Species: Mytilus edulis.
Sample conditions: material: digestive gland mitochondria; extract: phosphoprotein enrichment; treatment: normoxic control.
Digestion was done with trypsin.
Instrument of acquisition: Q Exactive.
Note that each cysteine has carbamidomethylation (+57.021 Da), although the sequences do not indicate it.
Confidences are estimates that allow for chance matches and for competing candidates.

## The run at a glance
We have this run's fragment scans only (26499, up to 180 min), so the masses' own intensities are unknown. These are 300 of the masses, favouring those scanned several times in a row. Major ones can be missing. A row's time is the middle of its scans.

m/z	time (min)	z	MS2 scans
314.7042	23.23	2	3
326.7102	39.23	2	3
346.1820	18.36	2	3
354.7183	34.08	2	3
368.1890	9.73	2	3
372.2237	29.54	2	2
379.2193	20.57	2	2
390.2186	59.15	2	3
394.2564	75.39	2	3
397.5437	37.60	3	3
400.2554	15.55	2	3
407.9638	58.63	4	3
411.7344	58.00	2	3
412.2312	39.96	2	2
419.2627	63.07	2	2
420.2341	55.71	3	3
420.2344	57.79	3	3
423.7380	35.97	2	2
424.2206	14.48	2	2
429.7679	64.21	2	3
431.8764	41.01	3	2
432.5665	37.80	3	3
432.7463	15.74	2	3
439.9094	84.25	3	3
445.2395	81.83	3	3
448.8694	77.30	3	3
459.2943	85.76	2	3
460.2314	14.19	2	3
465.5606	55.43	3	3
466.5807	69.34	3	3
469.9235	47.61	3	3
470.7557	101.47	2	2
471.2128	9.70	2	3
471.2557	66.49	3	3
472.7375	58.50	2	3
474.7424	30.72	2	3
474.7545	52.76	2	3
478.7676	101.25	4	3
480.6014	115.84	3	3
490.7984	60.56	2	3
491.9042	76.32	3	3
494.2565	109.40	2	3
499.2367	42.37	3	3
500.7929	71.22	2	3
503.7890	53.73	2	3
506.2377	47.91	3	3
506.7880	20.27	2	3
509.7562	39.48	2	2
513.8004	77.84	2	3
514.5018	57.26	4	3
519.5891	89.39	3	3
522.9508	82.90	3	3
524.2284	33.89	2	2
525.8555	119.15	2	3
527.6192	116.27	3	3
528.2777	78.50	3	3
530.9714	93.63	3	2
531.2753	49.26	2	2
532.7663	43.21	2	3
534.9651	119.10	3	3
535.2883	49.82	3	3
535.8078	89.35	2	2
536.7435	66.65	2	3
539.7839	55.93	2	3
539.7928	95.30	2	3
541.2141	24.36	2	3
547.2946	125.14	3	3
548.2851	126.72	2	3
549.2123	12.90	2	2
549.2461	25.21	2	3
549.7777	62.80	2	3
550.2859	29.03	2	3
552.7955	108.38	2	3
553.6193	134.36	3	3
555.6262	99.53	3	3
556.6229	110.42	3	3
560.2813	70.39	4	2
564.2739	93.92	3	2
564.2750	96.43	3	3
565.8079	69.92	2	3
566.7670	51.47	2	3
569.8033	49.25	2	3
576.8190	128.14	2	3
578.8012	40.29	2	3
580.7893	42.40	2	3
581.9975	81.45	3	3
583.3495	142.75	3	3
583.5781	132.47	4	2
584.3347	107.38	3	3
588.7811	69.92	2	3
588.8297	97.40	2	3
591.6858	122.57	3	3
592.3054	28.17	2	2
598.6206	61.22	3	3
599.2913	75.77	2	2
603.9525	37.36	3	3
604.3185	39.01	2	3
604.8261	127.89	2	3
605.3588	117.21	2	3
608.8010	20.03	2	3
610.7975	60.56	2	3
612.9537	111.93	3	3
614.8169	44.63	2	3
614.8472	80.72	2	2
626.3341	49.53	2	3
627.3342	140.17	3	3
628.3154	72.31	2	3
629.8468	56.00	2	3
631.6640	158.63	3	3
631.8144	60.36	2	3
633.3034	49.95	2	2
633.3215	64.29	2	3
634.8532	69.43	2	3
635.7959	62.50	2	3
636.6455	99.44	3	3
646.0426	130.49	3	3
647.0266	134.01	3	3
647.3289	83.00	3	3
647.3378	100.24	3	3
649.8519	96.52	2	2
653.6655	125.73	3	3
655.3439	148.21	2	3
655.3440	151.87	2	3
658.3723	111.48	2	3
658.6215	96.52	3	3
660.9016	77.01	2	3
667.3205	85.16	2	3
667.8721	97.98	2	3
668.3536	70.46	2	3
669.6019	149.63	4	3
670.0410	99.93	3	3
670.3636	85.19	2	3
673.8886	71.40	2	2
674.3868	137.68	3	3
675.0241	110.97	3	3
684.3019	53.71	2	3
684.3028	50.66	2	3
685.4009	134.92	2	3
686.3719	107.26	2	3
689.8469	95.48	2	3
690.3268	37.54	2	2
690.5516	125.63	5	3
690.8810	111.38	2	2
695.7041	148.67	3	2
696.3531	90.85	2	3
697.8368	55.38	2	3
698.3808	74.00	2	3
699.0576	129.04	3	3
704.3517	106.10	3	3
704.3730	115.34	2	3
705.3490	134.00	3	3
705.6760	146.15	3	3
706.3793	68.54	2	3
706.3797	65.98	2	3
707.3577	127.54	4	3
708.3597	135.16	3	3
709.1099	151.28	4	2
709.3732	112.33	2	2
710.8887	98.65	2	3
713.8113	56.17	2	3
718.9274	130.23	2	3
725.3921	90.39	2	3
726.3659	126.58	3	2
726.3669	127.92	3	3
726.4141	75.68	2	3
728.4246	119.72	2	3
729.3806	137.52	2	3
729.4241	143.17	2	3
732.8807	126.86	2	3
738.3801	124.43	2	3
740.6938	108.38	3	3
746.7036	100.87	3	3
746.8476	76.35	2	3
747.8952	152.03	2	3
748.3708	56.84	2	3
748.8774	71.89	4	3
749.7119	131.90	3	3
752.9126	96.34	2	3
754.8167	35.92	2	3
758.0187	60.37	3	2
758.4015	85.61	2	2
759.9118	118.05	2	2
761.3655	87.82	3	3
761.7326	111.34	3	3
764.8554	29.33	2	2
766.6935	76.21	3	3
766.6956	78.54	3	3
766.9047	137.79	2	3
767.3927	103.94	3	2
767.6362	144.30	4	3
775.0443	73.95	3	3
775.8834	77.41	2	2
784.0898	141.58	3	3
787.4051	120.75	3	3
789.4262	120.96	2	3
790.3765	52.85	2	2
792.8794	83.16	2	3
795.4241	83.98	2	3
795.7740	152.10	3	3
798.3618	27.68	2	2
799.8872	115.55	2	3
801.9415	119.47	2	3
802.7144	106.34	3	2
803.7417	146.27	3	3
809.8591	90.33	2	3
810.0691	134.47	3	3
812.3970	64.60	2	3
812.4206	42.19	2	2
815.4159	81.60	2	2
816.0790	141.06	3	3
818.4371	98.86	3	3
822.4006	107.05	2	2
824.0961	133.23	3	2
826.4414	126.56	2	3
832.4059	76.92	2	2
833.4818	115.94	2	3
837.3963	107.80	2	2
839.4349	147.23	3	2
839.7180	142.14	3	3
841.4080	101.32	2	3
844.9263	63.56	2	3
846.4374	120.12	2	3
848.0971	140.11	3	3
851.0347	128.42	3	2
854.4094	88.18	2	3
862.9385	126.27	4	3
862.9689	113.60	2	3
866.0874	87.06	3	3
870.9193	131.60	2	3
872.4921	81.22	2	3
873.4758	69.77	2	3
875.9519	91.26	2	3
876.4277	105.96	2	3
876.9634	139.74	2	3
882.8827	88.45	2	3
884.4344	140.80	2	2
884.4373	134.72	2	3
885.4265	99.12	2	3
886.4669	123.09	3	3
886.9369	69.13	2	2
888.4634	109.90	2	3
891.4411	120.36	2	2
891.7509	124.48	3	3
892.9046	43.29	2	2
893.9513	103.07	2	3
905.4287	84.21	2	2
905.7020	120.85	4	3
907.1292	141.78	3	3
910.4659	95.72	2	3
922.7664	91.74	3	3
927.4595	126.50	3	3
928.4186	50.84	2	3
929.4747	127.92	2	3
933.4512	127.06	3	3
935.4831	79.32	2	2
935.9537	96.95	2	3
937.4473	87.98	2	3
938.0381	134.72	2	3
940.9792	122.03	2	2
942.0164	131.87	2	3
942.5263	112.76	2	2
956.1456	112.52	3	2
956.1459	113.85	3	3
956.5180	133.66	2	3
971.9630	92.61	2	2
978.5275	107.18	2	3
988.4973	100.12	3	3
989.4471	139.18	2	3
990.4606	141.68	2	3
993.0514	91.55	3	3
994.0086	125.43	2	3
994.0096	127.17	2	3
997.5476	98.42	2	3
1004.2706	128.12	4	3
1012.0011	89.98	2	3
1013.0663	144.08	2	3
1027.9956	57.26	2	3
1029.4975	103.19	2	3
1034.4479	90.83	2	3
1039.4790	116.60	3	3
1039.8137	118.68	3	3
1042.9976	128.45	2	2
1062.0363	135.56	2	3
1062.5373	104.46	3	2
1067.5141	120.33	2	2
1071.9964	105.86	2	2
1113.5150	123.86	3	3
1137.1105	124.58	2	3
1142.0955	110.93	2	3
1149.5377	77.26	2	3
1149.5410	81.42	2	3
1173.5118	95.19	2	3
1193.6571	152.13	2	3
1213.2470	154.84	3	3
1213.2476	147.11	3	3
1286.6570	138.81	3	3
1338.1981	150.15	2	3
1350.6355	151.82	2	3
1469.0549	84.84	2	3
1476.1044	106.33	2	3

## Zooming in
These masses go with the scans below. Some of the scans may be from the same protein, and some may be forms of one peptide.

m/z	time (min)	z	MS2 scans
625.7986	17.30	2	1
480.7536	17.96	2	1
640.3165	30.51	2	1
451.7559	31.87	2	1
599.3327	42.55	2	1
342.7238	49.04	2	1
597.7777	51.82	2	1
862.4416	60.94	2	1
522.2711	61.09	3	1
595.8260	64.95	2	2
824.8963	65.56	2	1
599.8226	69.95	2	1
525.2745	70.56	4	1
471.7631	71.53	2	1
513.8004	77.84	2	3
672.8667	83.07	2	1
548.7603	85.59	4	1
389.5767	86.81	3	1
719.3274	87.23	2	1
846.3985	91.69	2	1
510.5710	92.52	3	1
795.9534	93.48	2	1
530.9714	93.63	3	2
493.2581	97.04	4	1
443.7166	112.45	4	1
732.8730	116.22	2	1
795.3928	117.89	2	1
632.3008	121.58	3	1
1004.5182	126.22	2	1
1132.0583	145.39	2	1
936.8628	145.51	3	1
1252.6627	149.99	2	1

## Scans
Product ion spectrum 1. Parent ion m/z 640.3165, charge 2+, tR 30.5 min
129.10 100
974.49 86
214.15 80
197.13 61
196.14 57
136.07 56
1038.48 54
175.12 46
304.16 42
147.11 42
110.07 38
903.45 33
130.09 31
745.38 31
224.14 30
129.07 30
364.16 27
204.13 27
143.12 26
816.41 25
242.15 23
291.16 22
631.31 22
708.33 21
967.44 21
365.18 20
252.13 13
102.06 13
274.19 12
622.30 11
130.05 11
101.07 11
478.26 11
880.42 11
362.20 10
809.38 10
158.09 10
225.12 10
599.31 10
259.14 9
Fragment assignments: y1 +R 175.12; y2 +V 274.19; y6 708.33; y7 +T 809.38; y8 +A 880.42; y9 +S 967.44; y10 +A 1038.48; b2 +QI 242.15; y1-NH3 158.09; y7-CH4SO 745.38; y8-CH4SO 816.41; y9-CH4SO 903.45; y10-CH4SO 974.49; b2-H2O 224.14; b2-NH3 225.12; a1 101.07; a2 214.15; prec-H2O 2+ 631.31; Imm-E 102.06
Candidates, best first:
1. QIASATSM(ox)AEVR (99%)
From: VWFA domain-containing protein (MEDL_19840, A0A8S3RFD6)

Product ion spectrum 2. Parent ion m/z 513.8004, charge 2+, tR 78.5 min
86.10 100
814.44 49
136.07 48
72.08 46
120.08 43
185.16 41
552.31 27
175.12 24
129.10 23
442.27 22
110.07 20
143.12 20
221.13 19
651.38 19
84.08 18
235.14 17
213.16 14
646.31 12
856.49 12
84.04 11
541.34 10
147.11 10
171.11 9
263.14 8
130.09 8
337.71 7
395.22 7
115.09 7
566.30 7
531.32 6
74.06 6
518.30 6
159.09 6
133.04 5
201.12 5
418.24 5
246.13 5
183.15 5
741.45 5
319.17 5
Fragment assignments: y1 +R 175.12; y4 +YLT 552.31; y5 +V 651.38; y6 +Y 814.44; b2 +LV 213.16; a2 185.16; internal-VY-CO 235.14; internal-VY 263.14; Imm-V 72.08; Imm-T 74.06; Imm-L/I 86.10; Imm-Y 136.07
Candidates, best first:
1. LVYVYLTR (98%)
From: AP-3 complex subunit beta (MEDL_63553, A0A8S3V666)

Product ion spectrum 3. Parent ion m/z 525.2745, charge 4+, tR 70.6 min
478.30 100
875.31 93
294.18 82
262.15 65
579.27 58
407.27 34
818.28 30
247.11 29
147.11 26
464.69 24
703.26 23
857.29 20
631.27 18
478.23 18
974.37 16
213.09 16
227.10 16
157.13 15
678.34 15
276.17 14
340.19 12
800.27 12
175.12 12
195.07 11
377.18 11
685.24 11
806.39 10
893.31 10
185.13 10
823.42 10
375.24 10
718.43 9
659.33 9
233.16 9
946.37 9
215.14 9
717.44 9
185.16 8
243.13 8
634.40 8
Fragment assignments: y1 +R 175.12; y2 +S 262.15; y3 +D 377.18; y4 +T 478.23; y5 +T 579.27; y6 +V 678.34; b6 659.33; b7 +F 806.39; a2 185.16; internal-PEL 340.19
Candidates, best first:
1. VLHGHDFKPELFVTTDSR (90%)
From: Chromo domain-containing protein (MEDL_31386, A0A8S3SLG9)

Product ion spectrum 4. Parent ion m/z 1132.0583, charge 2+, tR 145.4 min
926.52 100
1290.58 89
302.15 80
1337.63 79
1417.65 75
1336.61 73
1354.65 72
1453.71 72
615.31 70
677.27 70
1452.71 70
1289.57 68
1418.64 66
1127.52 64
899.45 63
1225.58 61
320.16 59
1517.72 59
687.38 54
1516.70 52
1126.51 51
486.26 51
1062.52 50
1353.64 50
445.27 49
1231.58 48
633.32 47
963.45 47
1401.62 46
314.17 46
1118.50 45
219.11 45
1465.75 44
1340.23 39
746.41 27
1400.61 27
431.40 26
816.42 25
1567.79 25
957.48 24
Fragment assignments: y4 445.27; y6 +NQ 687.38; y7 +E 816.42; y8 +M(ox) 963.45; y9 +Y 1126.51; y10 +Y 1289.57; y12 +VQ 1516.70; b2 +FA 219.11; b3 +T 320.16; b6 +LAE 633.32; b7 +L 746.41; y8-CH4SO 899.45; y9-CH4SO 1062.52; y10-CH4SO 1225.58; y11-CH4SO 1353.64; y11-NH3 1400.61; y12-CH4SO 1452.71; b3-H2O 302.15; b5-H2O 486.26; b6-H2O 615.31; internal-LAE 314.17; y9 isotope 1127.52; y10 isotope 1290.58; y11-CH4SO isotope 1354.65; y11-NH3 isotope 1401.62; y12-CH4SO isotope 1453.71
Candidates, best first:
1. FATLAELVQYYM(ox)ENQGQLK via the M+1 peak (99%)
From: Tyrosine-protein phosphatase non-receptor type (MEDL_4107, A0A8S3PZ24)

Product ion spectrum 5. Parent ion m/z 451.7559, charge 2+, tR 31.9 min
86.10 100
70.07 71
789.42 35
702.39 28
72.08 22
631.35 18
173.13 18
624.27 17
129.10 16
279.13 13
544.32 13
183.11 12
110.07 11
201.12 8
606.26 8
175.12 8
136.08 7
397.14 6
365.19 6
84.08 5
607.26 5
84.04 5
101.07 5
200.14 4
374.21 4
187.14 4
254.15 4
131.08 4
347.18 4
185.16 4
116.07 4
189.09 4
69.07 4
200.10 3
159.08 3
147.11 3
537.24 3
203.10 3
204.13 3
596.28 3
Fragment assignments: y1 +R 175.12; y3 +QA 374.21; y5 +GL 544.32; y6 +S 631.35; y7 +A 702.39; y8 +S 789.42; b2 +IS 201.12; b2-H2O 183.11; b3-H2O 254.15; a2 173.13; internal-SA-CO 131.08; internal-SA 159.08; internal-QA 200.10; Imm-Q-NH3 84.04; Imm-L/I 86.10; Imm-Q 101.07
Candidates, best first:
1. ISASGLQAR (99%)
From: Tyrosine-protein phosphatase non-receptor type (MEDL_4107, A0A8S3PZ24)

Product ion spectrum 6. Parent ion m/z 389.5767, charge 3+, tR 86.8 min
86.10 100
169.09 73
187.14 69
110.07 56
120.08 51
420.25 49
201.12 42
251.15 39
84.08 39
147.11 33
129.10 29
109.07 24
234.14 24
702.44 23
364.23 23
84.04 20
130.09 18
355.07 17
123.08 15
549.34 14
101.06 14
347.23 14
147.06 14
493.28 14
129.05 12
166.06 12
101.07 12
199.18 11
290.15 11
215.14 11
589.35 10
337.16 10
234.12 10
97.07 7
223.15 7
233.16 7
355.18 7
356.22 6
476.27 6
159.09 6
Fragment assignments: y1 +K 147.11; y2 +S 234.14; y3 +I 347.23; y4 +E 476.27; y5 +L 589.35; y6 +L 702.44; y7 2+ +H 420.25; b2 +TL 215.14; y1-H2O 129.10; y1-NH3 130.09; a2 187.14; internal-IS 201.12; internal-IH-CO 223.15; internal-IH 251.15; internal-LLE 356.22; internal-LIH 364.23; internal-HLLE 493.28; Imm-E-H2O 84.04; Imm-K-NH3 84.08; Imm-L/I 86.10; Imm-H 110.07
Candidates, best first:
1. TLIHLLEISK (99%)
From: Translation initiation factor eIF2B subunit alpha (MEDL_726, A0A8S3PQM1)

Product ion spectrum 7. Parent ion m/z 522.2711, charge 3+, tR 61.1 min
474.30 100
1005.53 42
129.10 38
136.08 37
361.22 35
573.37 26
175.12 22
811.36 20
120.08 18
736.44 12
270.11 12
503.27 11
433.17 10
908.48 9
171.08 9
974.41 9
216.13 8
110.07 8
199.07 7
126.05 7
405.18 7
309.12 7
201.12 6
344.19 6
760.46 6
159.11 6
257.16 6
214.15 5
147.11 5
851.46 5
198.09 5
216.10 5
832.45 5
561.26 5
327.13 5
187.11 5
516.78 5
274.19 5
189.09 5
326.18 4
Fragment assignments: y1 +R 175.12; y2 +V 274.19; y3 +S 361.22; y4 +L 474.30; y5 +V 573.37; y6 +Y 736.44; y7 +D 851.46; y8 +G 908.48; y9 +P 1005.53; y9 2+ 503.27; y2-NH3 257.16; y3-NH3 344.19; b2-H2O 199.07; b3-H2O 327.13; b8-H2O 811.36; b9-H2O 974.41; a2 189.09; internal-SV-CO 159.11; internal-SV 187.11; internal-SQ-H2O 198.09; internal-LS 201.12; internal-SQ 216.10; internal-SK 216.13; internal-PGD 270.11; internal-PGDY 433.17; Imm-Y 136.08
Candidates, best first:
1. ESQSKPGDYVLSVR (99%)
From: Tyrosine-protein phosphatase non-receptor type (MEDL_4107, A0A8S3PZ24)

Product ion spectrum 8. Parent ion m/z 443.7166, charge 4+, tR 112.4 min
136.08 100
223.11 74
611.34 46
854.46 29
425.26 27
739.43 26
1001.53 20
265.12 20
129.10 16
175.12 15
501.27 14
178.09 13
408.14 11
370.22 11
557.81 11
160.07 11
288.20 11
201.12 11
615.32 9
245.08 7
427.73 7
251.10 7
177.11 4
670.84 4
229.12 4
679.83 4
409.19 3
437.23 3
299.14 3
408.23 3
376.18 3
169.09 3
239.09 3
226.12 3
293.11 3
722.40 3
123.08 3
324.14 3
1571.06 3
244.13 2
Fragment assignments: y1 +R 175.12; y2 +I 288.20; y3 +H 425.26; y4 +W 611.34; y5 +K 739.43; y5 2+ 370.22; y6 +D 854.46; y6 2+ 427.73; y7 +F 1001.53; y7 2+ 501.27; y8 2+ +L 557.81; y9 2+ +D 615.32; b2 +SY 251.10; y3-NH3 408.23; y5-NH3 722.40; y10-H2O 2+ 670.84; a2 223.11; internal-DL-CO 201.12; internal-DL 229.12; internal-DK 244.13; internal-ED 245.08; internal-YE-CO 265.12; internal-YE 293.11; internal-WH 324.14; internal-DLF 376.18; internal-YED 408.14; internal-WHI 437.23; Imm-Y 136.08
Candidates, best first:
1. SYYEDLFDKWHIR (99%)
From: Thiaminase-2/PQQC domain-containing protein (MEDL_62801, A0A8S3VBT5)

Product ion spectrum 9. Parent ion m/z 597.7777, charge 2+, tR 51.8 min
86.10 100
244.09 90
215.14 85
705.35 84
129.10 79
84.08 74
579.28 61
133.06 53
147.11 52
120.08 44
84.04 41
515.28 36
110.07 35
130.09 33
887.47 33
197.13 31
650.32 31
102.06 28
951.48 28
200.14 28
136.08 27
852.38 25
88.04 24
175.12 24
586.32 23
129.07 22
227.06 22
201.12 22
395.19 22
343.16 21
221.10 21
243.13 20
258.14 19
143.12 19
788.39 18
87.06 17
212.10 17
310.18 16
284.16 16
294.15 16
Fragment assignments: y1 +K 147.11; y6 705.35; y7 +M(ox) 852.38; b2 +DQ 244.09; b3 +V 343.16; y1-H2O 129.10; y1-NH3 130.09; y2-H2O 258.14; y7-CH4SO 788.39; b2-NH3 227.06; a1 88.04; Imm-E-H2O 84.04; Imm-K-NH3 84.08; Imm-N 87.06; Imm-E 102.06; Imm-F 120.08
Candidates, best first:
1. DQVM(ox)PNFAEK (90%)
From: CTNNA (MEDL_25726, A0A8S3RZT4)
Looks chimeric with: EITSLAPSTM(ox)K [z=2] - b2 243.13; y2 294.15; y3 395.19; y5 579.28; y6 650.32; y9 951.48

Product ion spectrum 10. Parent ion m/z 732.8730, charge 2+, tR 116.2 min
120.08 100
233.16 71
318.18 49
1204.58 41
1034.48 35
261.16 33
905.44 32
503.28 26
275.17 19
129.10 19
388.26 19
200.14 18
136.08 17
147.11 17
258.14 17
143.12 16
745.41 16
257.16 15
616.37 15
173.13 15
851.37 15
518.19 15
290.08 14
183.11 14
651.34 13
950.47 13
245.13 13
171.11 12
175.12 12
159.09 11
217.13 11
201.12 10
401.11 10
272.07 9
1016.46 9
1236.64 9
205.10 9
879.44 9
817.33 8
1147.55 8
Fragment assignments: y1 +K 147.11; y2 +Q 275.17; y3 +I 388.26; y4 +D 503.28; y5 +I 616.37; y6 +E 745.41; y7 +C 905.44; y8 +E 1034.48; y9 +L 1147.55; y10 +G 1204.58; b2 +LF 261.16; b3 +G 318.18; y1-H2O 129.10; y2-H2O 257.16; y2-NH3 258.14; y8-H2O 1016.46; a2 233.16; internal-GL-CO 143.12; internal-GL 171.11; internal-FG 205.10; internal-EC-H2O 272.07; internal-EC 290.08; internal-CEID 518.19; Imm-F 120.08
Candidates, best first:
1. LFGLECEIDIQK (99%)
From: Tyrosine-protein phosphatase non-receptor type (MEDL_4107, A0A8S3PZ24)

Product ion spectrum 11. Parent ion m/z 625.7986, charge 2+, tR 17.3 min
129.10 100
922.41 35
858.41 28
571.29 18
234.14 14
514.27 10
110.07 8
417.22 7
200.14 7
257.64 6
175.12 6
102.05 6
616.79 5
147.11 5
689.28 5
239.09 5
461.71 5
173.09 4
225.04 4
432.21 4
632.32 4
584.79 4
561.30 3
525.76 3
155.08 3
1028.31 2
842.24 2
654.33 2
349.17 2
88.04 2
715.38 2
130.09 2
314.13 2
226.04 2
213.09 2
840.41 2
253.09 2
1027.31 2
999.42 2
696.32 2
Fragment assignments: y1 +K 147.11; y2 +S 234.14; y3 +D 349.17; y6 +SLM(ox) 696.32; y8 +PE 922.41; y8 2+ 461.71; y9 2+ +K 525.76; y1-H2O 129.10; y1-NH3 130.09; y4-CH4SO 432.21; y6-CH4SO 632.32; y8-CH4SO 858.41; a1 102.05; a2 173.09; prec-H2O 2+ 616.79; internal-PES 314.13; internal-PESLM(ox)D 689.28; Imm-D 88.04
Candidates, best first:
1. EAKPESLM(ox)DSK (99%)
From: VAPA (MEDL_3446, A0A8S3PYA0)

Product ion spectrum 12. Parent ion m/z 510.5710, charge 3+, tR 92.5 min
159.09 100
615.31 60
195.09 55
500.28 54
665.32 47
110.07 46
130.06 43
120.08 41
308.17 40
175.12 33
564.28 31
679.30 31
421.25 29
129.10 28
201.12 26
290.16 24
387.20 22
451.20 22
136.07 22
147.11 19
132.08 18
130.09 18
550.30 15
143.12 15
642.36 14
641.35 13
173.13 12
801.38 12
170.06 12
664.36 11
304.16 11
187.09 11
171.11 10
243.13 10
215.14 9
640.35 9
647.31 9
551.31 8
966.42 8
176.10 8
Fragment assignments: y1 +R 175.12; y2 +E 304.16; y3 +M(ox) 451.20; y4 +L 564.28; y5 +D 679.30; b2 +HG 195.09; b3 +I 308.17; b4 +I 421.25; b5 +E 550.30; b6 +D 665.32; b8 +WD 966.42; y3-CH4SO 387.20; y4-CH4SO 500.28; y5-CH4SO 615.31; y6-CH4SO 801.38; b3-H2O 290.16; b6-H2O 647.31; internal-GI-CO 143.12; internal-GI 171.11; internal-IE-CO 215.14; internal-IE 243.13; Imm-H 110.07; Imm-W 159.09
Candidates, best first:
1. HGIIEDWDLM(ox)ER (99%)
From: THBS2S (MEDL_64425, A0A8S3VH63)

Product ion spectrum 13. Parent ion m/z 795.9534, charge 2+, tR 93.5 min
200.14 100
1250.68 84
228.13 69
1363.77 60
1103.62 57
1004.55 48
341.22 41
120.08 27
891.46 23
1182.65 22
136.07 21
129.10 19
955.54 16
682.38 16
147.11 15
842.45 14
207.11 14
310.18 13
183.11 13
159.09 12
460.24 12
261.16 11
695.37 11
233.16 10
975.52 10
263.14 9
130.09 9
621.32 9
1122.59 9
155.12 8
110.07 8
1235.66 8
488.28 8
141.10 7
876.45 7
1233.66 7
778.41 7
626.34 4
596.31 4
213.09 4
Fragment assignments: y1 +K 147.11; y2 +Y 310.18; y5 +PDV 621.32; y7 +NR 891.46; y8 +I 1004.55; y9 +V 1103.62; y10 +F 1250.68; y11 +L 1363.77; y11 2+ 682.38; b2 +NI 228.13; b3 +L 341.22; b4 +F 488.28; b10 1182.65; y1-H2O 129.10; y1-NH3 130.09; y10-NH3 1233.66; a2 200.14; internal-PD 213.09; internal-LF-CO 233.16; internal-LF 261.16; internal-VY 263.14; Imm-F 120.08; Imm-Y 136.07
Candidates, best first:
1. NILFVINRPDVYK (99%)
From: EGD2 (MEDL_24135, A0A8S3RTF5)

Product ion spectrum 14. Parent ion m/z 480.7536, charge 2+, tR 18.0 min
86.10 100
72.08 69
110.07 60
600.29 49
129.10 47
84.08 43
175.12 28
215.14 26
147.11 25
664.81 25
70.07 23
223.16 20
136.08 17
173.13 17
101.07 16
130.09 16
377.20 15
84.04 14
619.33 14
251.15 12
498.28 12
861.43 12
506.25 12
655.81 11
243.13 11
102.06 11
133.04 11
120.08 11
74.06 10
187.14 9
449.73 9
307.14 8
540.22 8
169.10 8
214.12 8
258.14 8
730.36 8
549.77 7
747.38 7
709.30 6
Fragment assignments: y1 +K 147.11; y3 +TE 377.20; y4 +E 506.25; y5 +L 619.33; y7 +NQ 861.43; b2 +VN 214.12; y1-H2O 129.10; y1-NH3 130.09; y2-H2O 258.14; y6-NH3 730.36; Imm-V 72.08; Imm-T 74.06; Imm-E-H2O 84.04; Imm-K-NH3 84.08; Imm-L/I 86.10; Imm-Q 101.07; Imm-E 102.06
Candidates, best first:
1. VNQLETEK (99%)
From: Tyrosine-protein phosphatase non-receptor type (MEDL_4107, A0A8S3PZ24)

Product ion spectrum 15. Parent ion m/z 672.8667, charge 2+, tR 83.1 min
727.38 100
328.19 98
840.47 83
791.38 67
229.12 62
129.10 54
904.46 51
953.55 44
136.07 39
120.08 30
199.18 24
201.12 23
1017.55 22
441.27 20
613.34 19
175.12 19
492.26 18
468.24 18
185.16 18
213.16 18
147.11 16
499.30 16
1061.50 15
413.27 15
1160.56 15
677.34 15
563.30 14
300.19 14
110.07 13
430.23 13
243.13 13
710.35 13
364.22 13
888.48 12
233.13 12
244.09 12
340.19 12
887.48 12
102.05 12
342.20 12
Fragment assignments: y1 +R 175.12; y4 +GIM(ox) 492.26; y5 +A 563.30; y6 +N 677.34; y7 +N 791.38; y8 +I 904.46; y9 +L 1017.55; b2 +LD 229.12; b3 +V 328.19; b4 +L 441.27; y5-CH4SO 499.30; y6-CH4SO 613.34; y7-CH4SO 727.38; y8-CH4SO 840.47; y9-CH4SO 953.55; a2 201.12; a3 300.19; a4 413.27
Candidates, best first:
1. LDVLINNAGIM(ox)R (99%)
From: RDH12 (MEDL_23964, A0A8S3RU06)

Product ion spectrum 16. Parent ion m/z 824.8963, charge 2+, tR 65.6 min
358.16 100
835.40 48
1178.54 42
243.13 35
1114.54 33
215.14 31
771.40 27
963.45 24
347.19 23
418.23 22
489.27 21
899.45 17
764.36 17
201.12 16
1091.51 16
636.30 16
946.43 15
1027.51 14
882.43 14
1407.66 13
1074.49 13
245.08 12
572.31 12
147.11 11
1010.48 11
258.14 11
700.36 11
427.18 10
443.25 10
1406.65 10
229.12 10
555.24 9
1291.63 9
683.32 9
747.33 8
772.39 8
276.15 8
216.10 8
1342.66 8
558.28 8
Fragment assignments: y1 +K 147.11; y2 +E 276.15; y3 +A 347.19; y4 +A 418.23; y5 +A 489.27; y6 +M(ox) 636.30; y7 +Q 764.36; y8 +A 835.40; y9 +Q 963.45; y10 +Q 1091.51; y11 +S 1178.54; y12 +L 1291.63; y13 +D 1406.65; b2 +IE 243.13; b3 +D 358.16; b5 +LS 558.28; y2-H2O 258.14; y7-CH4SO 700.36; y7-NH3 747.33; y8-CH4SO 771.40; y9-CH4SO 899.45; y9-NH3 946.43; y10-CH4SO 1027.51; y10-NH3 1074.49; y11-CH4SO 1114.54; y13-CH4SO 1342.66; a2 215.14; internal-LS 201.12; internal-SQ 216.10; internal-DL 229.12; internal-ED 245.08; y13 isotope 1407.66
Candidates, best first:
1. IEDLSQQAQM(ox)AAAEK (99%)
From: EGD2 (MEDL_24135, A0A8S3RTF5)

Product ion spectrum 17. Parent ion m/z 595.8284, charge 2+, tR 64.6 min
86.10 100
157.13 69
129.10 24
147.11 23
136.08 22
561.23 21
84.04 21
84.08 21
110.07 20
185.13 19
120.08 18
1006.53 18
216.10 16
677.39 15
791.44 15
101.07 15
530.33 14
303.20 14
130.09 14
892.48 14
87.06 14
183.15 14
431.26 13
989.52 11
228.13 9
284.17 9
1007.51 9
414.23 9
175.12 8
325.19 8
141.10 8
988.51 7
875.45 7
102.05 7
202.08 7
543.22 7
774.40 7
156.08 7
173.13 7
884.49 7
Fragment assignments: y1 +K 147.11; y3 +GV 303.20; y4 +Q 431.26; y5 +V 530.33; y6 +F 677.39; y7 +N 791.44; y8 +T 892.48; y9 +N 1006.53; b2 +AL 185.13; y1-H2O 129.10; y1-NH3 130.09; y4-NH3 414.23; y7-NH3 774.40; y8-NH3 875.45; y9-H2O 988.51; a2 157.13; internal-NT 216.10; internal-LN 228.13; Imm-Q-NH3 84.04; Imm-K-NH3 84.08; Imm-L/I 86.10; Imm-N 87.06; Imm-Q 101.07; Imm-F 120.08
Candidates, best first:
1. ALNTNFVQGVK (99%)
From: Thiaminase-2/PQQC domain-containing protein (MEDL_62801, A0A8S3VBT5)

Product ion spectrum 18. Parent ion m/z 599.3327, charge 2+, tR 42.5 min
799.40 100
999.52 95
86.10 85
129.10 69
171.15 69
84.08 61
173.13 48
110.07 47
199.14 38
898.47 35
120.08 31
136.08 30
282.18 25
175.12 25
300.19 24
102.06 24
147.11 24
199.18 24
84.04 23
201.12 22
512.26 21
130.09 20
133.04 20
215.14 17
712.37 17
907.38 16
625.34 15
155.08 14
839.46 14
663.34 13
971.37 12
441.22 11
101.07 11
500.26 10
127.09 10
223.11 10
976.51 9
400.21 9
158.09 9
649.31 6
Fragment assignments: y1 +R 175.12; y3 +HE 441.22; y4 +A 512.26; y5 +L 625.34; y6 +S 712.37; y7 +S 799.40; y7 2+ 400.21; y8 +V 898.47; y9 +T 999.52; y9 2+ 500.26; b2 +VV 199.14; b3 +T 300.19; y1-NH3 158.09; b3-H2O 282.18; a2 171.15; internal-VT-CO 173.13; internal-VT 201.12; Imm-E-H2O 84.04; Imm-L/I 86.10; Imm-E 102.06; Imm-H 110.07
Candidates, best first:
1. VVTVSSLAHER (99%)
From: RDH12 (MEDL_23964, A0A8S3RU06)

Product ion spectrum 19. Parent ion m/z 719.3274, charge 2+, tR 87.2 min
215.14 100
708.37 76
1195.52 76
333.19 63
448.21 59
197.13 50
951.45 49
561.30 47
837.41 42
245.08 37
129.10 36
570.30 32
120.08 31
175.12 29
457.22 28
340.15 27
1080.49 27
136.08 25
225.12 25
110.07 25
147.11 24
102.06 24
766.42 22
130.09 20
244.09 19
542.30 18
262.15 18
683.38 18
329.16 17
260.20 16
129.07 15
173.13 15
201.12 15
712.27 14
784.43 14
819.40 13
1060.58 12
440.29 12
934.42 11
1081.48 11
Fragment assignments: y1 +R 175.12; y2 +S 262.15; y3 +A 333.19; y4 +D 448.21; y5 +I 561.30; y6 +F 708.37; y7 +E 837.41; y8 +N 951.45; y9 +E 1080.49; y10 +D 1195.52; y7-H2O 819.40; y8-NH3 934.42; b2-H2O 225.12; b3-H2O 340.15; b6-H2O 712.27; a1 102.06; a2 215.14; internal-EN 244.09; internal-DE 245.08; Imm-F 120.08
Candidates, best first:
1. EIDENEFIDASR (99%)
From: CTNNA (MEDL_25726, A0A8S3RZT4)

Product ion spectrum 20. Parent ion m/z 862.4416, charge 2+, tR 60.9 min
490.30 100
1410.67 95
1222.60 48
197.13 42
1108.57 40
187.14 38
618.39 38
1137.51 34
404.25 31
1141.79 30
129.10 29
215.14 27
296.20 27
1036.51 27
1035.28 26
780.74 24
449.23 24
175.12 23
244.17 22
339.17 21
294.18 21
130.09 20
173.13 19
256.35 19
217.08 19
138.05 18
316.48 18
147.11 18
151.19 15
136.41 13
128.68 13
Fragment assignments: y1 +K 147.11; y2 +F 294.18; y4 +PV 490.30; y5 +K 618.39; y9 1036.51; y11 +DA 1222.60; y13 +ST 1410.67; b2 +IT 215.14; y1-H2O 129.10; y1-NH3 130.09; b2-H2O 197.13; b3-H2O 296.20; a2 187.14; internal-TD 217.08
Candidates, best first:
1. ITVSTDASSEDKPVFK (99%)
From: G-protein coupled receptors family 1 profile domain-containing protein (MEDL_23405, A0A8S3RS92)

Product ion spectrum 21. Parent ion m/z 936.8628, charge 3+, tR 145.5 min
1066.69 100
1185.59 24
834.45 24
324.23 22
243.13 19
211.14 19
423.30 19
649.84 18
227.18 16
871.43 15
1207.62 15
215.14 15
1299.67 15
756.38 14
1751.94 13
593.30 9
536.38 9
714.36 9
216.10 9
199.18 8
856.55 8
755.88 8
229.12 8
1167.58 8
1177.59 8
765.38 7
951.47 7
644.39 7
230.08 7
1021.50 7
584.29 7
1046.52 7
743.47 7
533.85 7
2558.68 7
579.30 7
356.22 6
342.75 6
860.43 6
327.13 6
Fragment assignments: y6 644.39; y7 +V 743.47; y8 +L 856.55; y10 +PL 1066.69; y10 2+ 533.85; b11 1185.59; b11 2+ 593.30; b12 2+ +L 649.84; b13 2+ +E 714.36; b16 2+ +TNV 871.43; b10-NH3 1021.50; b11-H2O 1167.58; b11-H2O 2+ 584.29; b14-H2O 2+ 755.88; internal-LL-CO 199.18; internal-PL 211.14; internal-LE-CO 215.14; internal-TN 216.10; internal-LL 227.18; internal-LE 243.13; internal-PLL 324.23; internal-LIE 356.22; internal-VPLL 423.30; internal-PLLVL 536.38; b14-H2O 2+ isotope 756.38
Candidates, best first:
1. KAVVDHVSDSFLETNVPLLVLIEAAK via the M+1 peak (90%)
From: CTNNA (MEDL_25726, A0A8S3RZT4)

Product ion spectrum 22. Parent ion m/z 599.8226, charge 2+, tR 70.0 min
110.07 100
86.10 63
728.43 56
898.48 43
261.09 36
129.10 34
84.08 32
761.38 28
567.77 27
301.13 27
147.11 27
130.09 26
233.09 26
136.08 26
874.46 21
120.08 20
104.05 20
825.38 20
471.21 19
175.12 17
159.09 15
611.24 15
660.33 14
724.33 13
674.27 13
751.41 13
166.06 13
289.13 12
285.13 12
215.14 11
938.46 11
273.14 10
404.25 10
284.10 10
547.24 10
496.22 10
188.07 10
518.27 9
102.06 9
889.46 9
Fragment assignments: y1 +K 147.11; y4 +SGI 404.25; y7 +PNI 728.43; b3 +WFH 471.21; y1-H2O 129.10; y1-NH3 130.09; Imm-K-NH3 84.08; Imm-L/I 86.10; Imm-H 110.07; Imm-F 120.08; Imm-W 159.09
Candidates, best first:
1. WFHPNISGIK (90%)
From: Tyrosine-protein phosphatase non-receptor type (MEDL_4107, A0A8S3PZ24)

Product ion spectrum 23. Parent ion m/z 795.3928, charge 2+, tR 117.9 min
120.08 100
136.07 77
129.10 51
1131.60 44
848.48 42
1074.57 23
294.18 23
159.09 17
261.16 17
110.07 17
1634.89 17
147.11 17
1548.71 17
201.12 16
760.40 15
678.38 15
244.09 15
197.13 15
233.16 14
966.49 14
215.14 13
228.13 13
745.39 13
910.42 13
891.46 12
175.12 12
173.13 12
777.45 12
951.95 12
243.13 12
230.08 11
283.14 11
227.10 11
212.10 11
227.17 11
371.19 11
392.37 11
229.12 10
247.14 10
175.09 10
Fragment assignments: y1 +K 147.11; y2 +F 294.18; y6 678.38; y7 +V 777.45; y8 +A 848.48; y10 +PE 1074.57; y11 +G 1131.60; y1-H2O 129.10; b3-H2O 212.10; internal-GGD 230.08; internal-EAVA 371.19; Imm-F 120.08
Candidates, best first:
1. ATGGGDGPEAVAEALFK (90%)
From: VWFA domain-containing protein (MEDL_19840, A0A8S3RFD6)

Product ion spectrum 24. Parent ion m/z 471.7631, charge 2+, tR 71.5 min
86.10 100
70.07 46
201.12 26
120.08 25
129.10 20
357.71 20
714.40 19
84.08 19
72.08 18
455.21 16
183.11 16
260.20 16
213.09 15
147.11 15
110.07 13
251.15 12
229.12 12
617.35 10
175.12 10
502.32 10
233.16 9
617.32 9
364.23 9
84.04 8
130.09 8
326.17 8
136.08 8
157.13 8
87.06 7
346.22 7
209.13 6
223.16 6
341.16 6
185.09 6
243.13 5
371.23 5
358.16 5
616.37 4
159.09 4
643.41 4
Fragment assignments: y1 +K 147.11; y2 +L 260.20; y4 +IE 502.32; y5 +D 617.35; y6 +P 714.40; y6 2+ 357.71; b2 +LD 229.12; b3 +P 326.17; y1-H2O 129.10; y1-NH3 130.09; y3-H2O 371.23; a2 201.12; internal-DP-CO 185.09; internal-DP 213.09; internal-IE 243.13; internal-DIE 358.16; internal-PDIE 455.21; Imm-P 70.07; Imm-E-H2O 84.04; Imm-K-NH3 84.08; Imm-L/I 86.10
Candidates, best first:
1. LDPDIELK (99%)
From: VAPA (MEDL_3446, A0A8S3PYA0)

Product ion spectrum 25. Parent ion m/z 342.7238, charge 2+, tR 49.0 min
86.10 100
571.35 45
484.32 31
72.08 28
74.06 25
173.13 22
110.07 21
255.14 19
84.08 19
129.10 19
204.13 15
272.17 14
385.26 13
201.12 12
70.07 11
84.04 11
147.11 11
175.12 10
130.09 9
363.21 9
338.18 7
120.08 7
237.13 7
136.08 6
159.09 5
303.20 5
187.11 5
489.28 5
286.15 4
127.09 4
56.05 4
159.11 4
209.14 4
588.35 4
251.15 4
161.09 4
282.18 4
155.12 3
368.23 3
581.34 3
Fragment assignments: y1 +K 147.11; y2 +G 204.13; y6 571.35; b3 +LAP 282.18; y1-H2O 129.10; y1-NH3 130.09; y2-NH3 187.11; y4-H2O 385.26; internal-APKA 368.23; Imm-P 70.07; Imm-K-NH3 84.08; Imm-L/I 86.10
Candidates, best first:
1. LAPKAGK (30%)
From: Uncharacterized protein (MEDL_54637, A0A8S3U9L9), if the peptide is right

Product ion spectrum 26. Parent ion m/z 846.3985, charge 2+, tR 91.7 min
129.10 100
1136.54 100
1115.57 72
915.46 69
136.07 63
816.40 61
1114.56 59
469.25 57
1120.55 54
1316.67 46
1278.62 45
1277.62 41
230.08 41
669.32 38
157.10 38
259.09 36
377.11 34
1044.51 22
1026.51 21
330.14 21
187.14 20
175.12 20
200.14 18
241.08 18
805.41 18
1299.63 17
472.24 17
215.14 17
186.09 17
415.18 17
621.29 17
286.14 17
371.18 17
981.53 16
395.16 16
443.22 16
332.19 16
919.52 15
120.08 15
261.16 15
Fragment assignments: y2 +NK 261.16; y3 +A 332.19; y4 +H 469.25; y6 +AE 669.32; y7 +F 816.40; y8 +V 915.46; y10 +AQ 1114.56; y11 +Y 1277.62; b2 +GV 157.10; b3 +E 286.14; b4 +E 415.18; y9-NH3 1026.51; a2 129.10; internal-AN 186.09; internal-EE-H2O 241.08; internal-EE 259.09; Imm-F 120.08; Imm-Y 136.07; y10 isotope 1115.57; y11 isotope 1278.62
Candidates, best first:
1. GVEEYAQVFAEHANK (90%)
From: CTNNA (MEDL_25726, A0A8S3RZT4)

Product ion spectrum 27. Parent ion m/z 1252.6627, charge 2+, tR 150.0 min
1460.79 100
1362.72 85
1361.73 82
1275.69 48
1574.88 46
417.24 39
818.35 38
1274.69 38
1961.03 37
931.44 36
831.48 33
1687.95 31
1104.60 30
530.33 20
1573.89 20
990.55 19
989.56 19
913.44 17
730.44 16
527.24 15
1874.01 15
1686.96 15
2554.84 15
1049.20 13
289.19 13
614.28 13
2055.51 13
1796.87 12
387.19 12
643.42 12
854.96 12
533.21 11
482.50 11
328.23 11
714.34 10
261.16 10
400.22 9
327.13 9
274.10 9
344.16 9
Fragment assignments: y3 +AAK 289.19; y4 +Q 417.24; y5 +I 530.33; y6 +L 643.42; y7 +S 730.44; y8 +T 831.48; y10 +SA 989.56; y11 +D 1104.60; y13 +GL 1274.69; y14 +S 1361.73; y15 +V 1460.79; y16 +I 1573.89; y17 +L 1686.96; b4 387.19; b9 818.35; b10 +L 931.44; y4-NH3 400.22; b6-H2O 527.24; b7-H2O 614.28; internal-SGE 274.10; y13 isotope 1275.69
Candidates, best first:
1. ADVTSASGELIVSGLDSATSLIQAAK (99%)
From: CTNNA (MEDL_25726, A0A8S3RZT4)

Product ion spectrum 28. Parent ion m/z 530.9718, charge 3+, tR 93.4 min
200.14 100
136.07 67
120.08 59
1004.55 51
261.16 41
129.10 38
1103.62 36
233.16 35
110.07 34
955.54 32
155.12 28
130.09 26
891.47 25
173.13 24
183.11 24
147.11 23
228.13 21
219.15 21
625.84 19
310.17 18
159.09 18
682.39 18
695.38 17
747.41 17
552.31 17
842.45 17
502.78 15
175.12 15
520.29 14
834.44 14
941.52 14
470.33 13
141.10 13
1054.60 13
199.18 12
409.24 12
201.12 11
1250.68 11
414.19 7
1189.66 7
The same neutral mass as scan 13, in a different charge state and at about the same time. Shared peaks include that scan's b2, y1, y2, y7, y8, y9, y10 and y11 2+.
Fragment assignments: y1 +K 147.11; y2 +Y 310.17; y3 +V 409.24; y7 891.47; y8 +I 1004.55; y8 2+ 502.78; y9 +V 1103.62; y9 2+ 552.31; y10 +F 1250.68; y10 2+ 625.84; y11 2+ +L 682.39; b2 +NI 228.13; y1-H2O 129.10; y1-NH3 130.09; a2 200.14; internal-LF-CO 233.16; internal-LF 261.16; Imm-F 120.08; Imm-Y 136.07
Candidates, best first:
1. NILFVINRPDVYK (99%)
From: EGD2 (MEDL_24135, A0A8S3RTF5)

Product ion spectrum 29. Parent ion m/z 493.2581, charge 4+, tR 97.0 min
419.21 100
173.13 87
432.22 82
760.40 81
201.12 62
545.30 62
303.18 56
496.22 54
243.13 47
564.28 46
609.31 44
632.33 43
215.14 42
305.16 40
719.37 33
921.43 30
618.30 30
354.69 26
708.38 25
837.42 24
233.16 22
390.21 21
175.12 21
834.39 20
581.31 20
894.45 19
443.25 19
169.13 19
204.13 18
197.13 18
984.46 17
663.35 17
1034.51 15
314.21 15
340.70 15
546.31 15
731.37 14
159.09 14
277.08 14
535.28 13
Fragment assignments: y2 +GK 204.13; y3 +W 390.21; y5 +SS 564.28; y6 +V 663.35; y7 +P 760.40; b4 496.22; b5 +L 609.31; b5 2+ 305.16; b6 +V 708.38; b6 2+ 354.69; b7 +E 837.42; b7 2+ 419.21; b8 +M(ox) 984.46; a5 581.31; Imm-W 159.09
Candidates, best first:
1. SRDHLVEM(ox)LLPVSSWGK (99%)
From: Chromo domain-containing protein (MEDL_31386, A0A8S3SLG9)

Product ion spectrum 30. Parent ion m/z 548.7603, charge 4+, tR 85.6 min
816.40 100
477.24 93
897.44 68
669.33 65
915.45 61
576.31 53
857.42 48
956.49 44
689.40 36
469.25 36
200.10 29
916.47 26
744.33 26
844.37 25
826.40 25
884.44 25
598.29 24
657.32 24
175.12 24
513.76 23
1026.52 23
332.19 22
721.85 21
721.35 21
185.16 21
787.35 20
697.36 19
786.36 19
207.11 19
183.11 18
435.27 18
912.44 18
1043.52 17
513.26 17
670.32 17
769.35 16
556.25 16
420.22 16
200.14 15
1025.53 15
Against scan 26, this peptide measures about 500.23 Da heavier. Recurring here: scan 26's y3, y4, y6 and y7. Moved by the same mass: scan 26's b2 to 657.32 (b7 here), b3 to 786.36 (b8 here).
Fragment assignments: y3 +ANK 332.19; y4 +H 469.25; y5 +E 598.29; y5 3+ 200.10; y6 +A 669.33; y7 +F 816.40; y9 +QV 1043.52; b7 657.32; b8 +E 786.36; y9-H2O 2+ 513.26
Candidates, best first:
1. AGDEKGVEEYAQVFAEHANK (90%)
From: CTNNA (MEDL_25726, A0A8S3RZT4)

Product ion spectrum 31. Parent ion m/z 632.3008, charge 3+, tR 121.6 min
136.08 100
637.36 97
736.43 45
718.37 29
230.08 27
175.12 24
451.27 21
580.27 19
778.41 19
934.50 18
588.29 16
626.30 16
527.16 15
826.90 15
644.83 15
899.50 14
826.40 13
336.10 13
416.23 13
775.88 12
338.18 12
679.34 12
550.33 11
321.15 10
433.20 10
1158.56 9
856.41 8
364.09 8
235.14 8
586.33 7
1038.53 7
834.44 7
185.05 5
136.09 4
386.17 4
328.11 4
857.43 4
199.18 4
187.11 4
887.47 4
Fragment assignments: y1 +R 175.12; y2 +Y 338.18; y3 +L 451.27; y6 +EFE 856.41; y8 2+ +YR 588.29; y9 2+ +I 644.83; y10 2+ +F 718.37; y11 2+ +D 775.88; y12 2+ +T 826.40; y2-NH3 321.15; y8-NH3 1158.56; b3-NH3 328.11; prec-H2O 3+ 626.30; Imm-Y 136.08; y12 2+ isotope 826.90
Candidates, best first:
1. QDTDFIYREFELYR (99%)
From: Tyrosine-protein phosphatase non-receptor type (MEDL_4107, A0A8S3PZ24)

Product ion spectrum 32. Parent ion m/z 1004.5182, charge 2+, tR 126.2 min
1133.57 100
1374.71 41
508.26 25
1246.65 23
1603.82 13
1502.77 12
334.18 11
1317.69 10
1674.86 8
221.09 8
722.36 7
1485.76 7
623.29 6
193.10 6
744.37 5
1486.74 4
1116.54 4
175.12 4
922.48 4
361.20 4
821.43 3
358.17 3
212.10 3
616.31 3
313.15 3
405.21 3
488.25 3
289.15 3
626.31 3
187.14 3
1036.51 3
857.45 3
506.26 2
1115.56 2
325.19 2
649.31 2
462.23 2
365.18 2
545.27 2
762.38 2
Fragment assignments: y1 +R 175.12; y2 +W 361.20; y3 +F 508.26; y4 +D 623.29; y5 +V 722.36; y6 +V 821.43; y7 +T 922.48; y8 +N 1036.51; y9 +P 1133.57; y10 +L 1246.65; y11 +A 1317.69; y12 +G 1374.71; y13 +Q 1502.77; y14 +T 1603.82; y15 +A 1674.86; b2 +GY 221.09; b3 +I 334.18; b4 +A 405.21; b5 +T 506.26; b8 +QGA 762.38; y9-H2O 1115.56; y9-NH3 1116.54; y13-NH3 1485.76; b5-H2O 488.25; b6-H2O 616.31; b8-H2O 744.37; b9-H2O 857.45; a2 193.10; internal-PN 212.10; internal-PNT 313.15; internal-LPN 325.19; internal-ATQG 358.17; internal-PNTVVD 626.31
Candidates, best first:
1. GYIATQGALPNTVVDFWR (99%)
From: Tyrosine-protein phosphatase non-receptor type (MEDL_4107, A0A8S3PZ24)

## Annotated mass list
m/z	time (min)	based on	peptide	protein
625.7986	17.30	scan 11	EAKPESLM(ox)DSK	VAPA (A0A8S3PYA0)
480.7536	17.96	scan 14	VNQLETEK	Tyrosine-protein phosphatase non-receptor type (A0A8S3PZ24)
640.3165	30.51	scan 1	QIASATSM(ox)AEVR	VWFA domain-containing protein (A0A8S3RFD6)
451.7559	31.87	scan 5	ISASGLQAR	Tyrosine-protein phosphatase non-receptor type (A0A8S3PZ24)
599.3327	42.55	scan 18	VVTVSSLAHER	RDH12 (A0A8S3RU06)
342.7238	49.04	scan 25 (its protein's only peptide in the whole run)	LAPKAGK (only a guess)	Uncharacterized protein (A0A8S3U9L9), if the peptide is right (rests on one peptide)
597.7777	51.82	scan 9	DQVM(ox)PNFAEK	CTNNA (A0A8S3RZT4)
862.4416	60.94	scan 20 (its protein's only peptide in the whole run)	ITVSTDASSEDKPVFK	G-protein coupled receptors family 1 profile domain-containing protein (A0A8S3RS92) (rests on one peptide)
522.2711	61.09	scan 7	ESQSKPGDYVLSVR	Tyrosine-protein phosphatase non-receptor type (A0A8S3PZ24)
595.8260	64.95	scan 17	ALNTNFVQGVK	Thiaminase-2/PQQC domain-containing protein (A0A8S3VBT5)
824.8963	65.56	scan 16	IEDLSQQAQM(ox)AAAEK	EGD2 (A0A8S3RTF5)
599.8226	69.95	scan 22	WFHPNISGIK	Tyrosine-protein phosphatase non-receptor type (A0A8S3PZ24)
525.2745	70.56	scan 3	VLHGHDFKPELFVTTDSR	Chromo domain-containing protein (A0A8S3SLG9)
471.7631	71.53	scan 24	LDPDIELK	VAPA (A0A8S3PYA0)
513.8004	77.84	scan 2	LVYVYLTR	AP-3 complex subunit beta (A0A8S3V666)
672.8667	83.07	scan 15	LDVLINNAGIM(ox)R	RDH12 (A0A8S3RU06)
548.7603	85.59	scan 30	AGDEKGVEEYAQVFAEHANK	CTNNA (A0A8S3RZT4)
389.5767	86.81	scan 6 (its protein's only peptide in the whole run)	TLIHLLEISK	Translation initiation factor eIF2B subunit alpha (A0A8S3PQM1) (rests on one peptide)
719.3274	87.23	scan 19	EIDENEFIDASR	CTNNA (A0A8S3RZT4)
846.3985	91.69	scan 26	GVEEYAQVFAEHANK	CTNNA (A0A8S3RZT4)
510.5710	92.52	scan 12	HGIIEDWDLM(ox)ER	THBS2S (A0A8S3VH63)
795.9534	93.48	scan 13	NILFVINRPDVYK	EGD2 (A0A8S3RTF5)
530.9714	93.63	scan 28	NILFVINRPDVYK	EGD2 (A0A8S3RTF5)
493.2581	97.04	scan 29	SRDHLVEM(ox)LLPVSSWGK	Chromo domain-containing protein (A0A8S3SLG9)
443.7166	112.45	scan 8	SYYEDLFDKWHIR	Thiaminase-2/PQQC domain-containing protein (A0A8S3VBT5)
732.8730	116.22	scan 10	LFGLECEIDIQK	Tyrosine-protein phosphatase non-receptor type (A0A8S3PZ24)
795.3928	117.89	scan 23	ATGGGDGPEAVAEALFK	VWFA domain-containing protein (A0A8S3RFD6)
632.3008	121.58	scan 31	QDTDFIYREFELYR	Tyrosine-protein phosphatase non-receptor type (A0A8S3PZ24)
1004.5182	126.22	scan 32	GYIATQGALPNTVVDFWR	Tyrosine-protein phosphatase non-receptor type (A0A8S3PZ24)
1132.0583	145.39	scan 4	FATLAELVQYYM(ox)ENQGQLK via the M+1 peak	Tyrosine-protein phosphatase non-receptor type (A0A8S3PZ24)
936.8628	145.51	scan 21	KAVVDHVSDSFLETNVPLLVLIEAAK via the M+1 peak	CTNNA (A0A8S3RZT4)
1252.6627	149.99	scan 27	ADVTSASGELIVSGLDSATSLIQAAK	CTNNA (A0A8S3RZT4)

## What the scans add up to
- Scans 1 and 23: 2 peptides of VWFA domain-containing protein (MEDL_19840, A0A8S3RFD6). These scans cover residues 124-140 and 307-318 of its 333 residues.
- Scans 3 and 29: 2 peptides of Chromo domain-containing protein (MEDL_31386, A0A8S3SLG9). These scans cover residues 88-105 and 285-301 of its 561 residues.
- Scans 4, 5, 7, 10, 14, 22, 31 and 32: 8 peptides of Tyrosine-protein phosphatase non-receptor type (MEDL_4107, A0A8S3PZ24). These scans cover residues 28-37, 93-111, 161-174, 244-251, 273-281, 374-391, 449-462 and 545-556 of its 660 residues.
- Scans 8 and 17: 2 peptides of Thiaminase-2/PQQC domain-containing protein (MEDL_62801, A0A8S3VBT5). These scans cover residues 47-57 and 109-121 of its 235 residues.
- Scans 9, 19, 21, 26, 27 and 30: 6 peptides of CTNNA (MEDL_25726, A0A8S3RZT4). These scans cover residues 295-340, 492-501, 516-527 and 711-736 of its 817 residues.
- Scans 11 and 24: 2 peptides of VAPA (MEDL_3446, A0A8S3PYA0). These scans cover residues 8-15 and 94-104 of its 220 residues.
- Scans 13, 16 and 28: 2 peptides of EGD2 (MEDL_24135, A0A8S3RTF5). These scans cover residues 161-173 and 188-202 of its 278 residues.
- Scans 15 and 18: 2 peptides of RDH12 (MEDL_23964, A0A8S3RU06). These scans cover residues 132-143 and 183-193 of its 329 residues.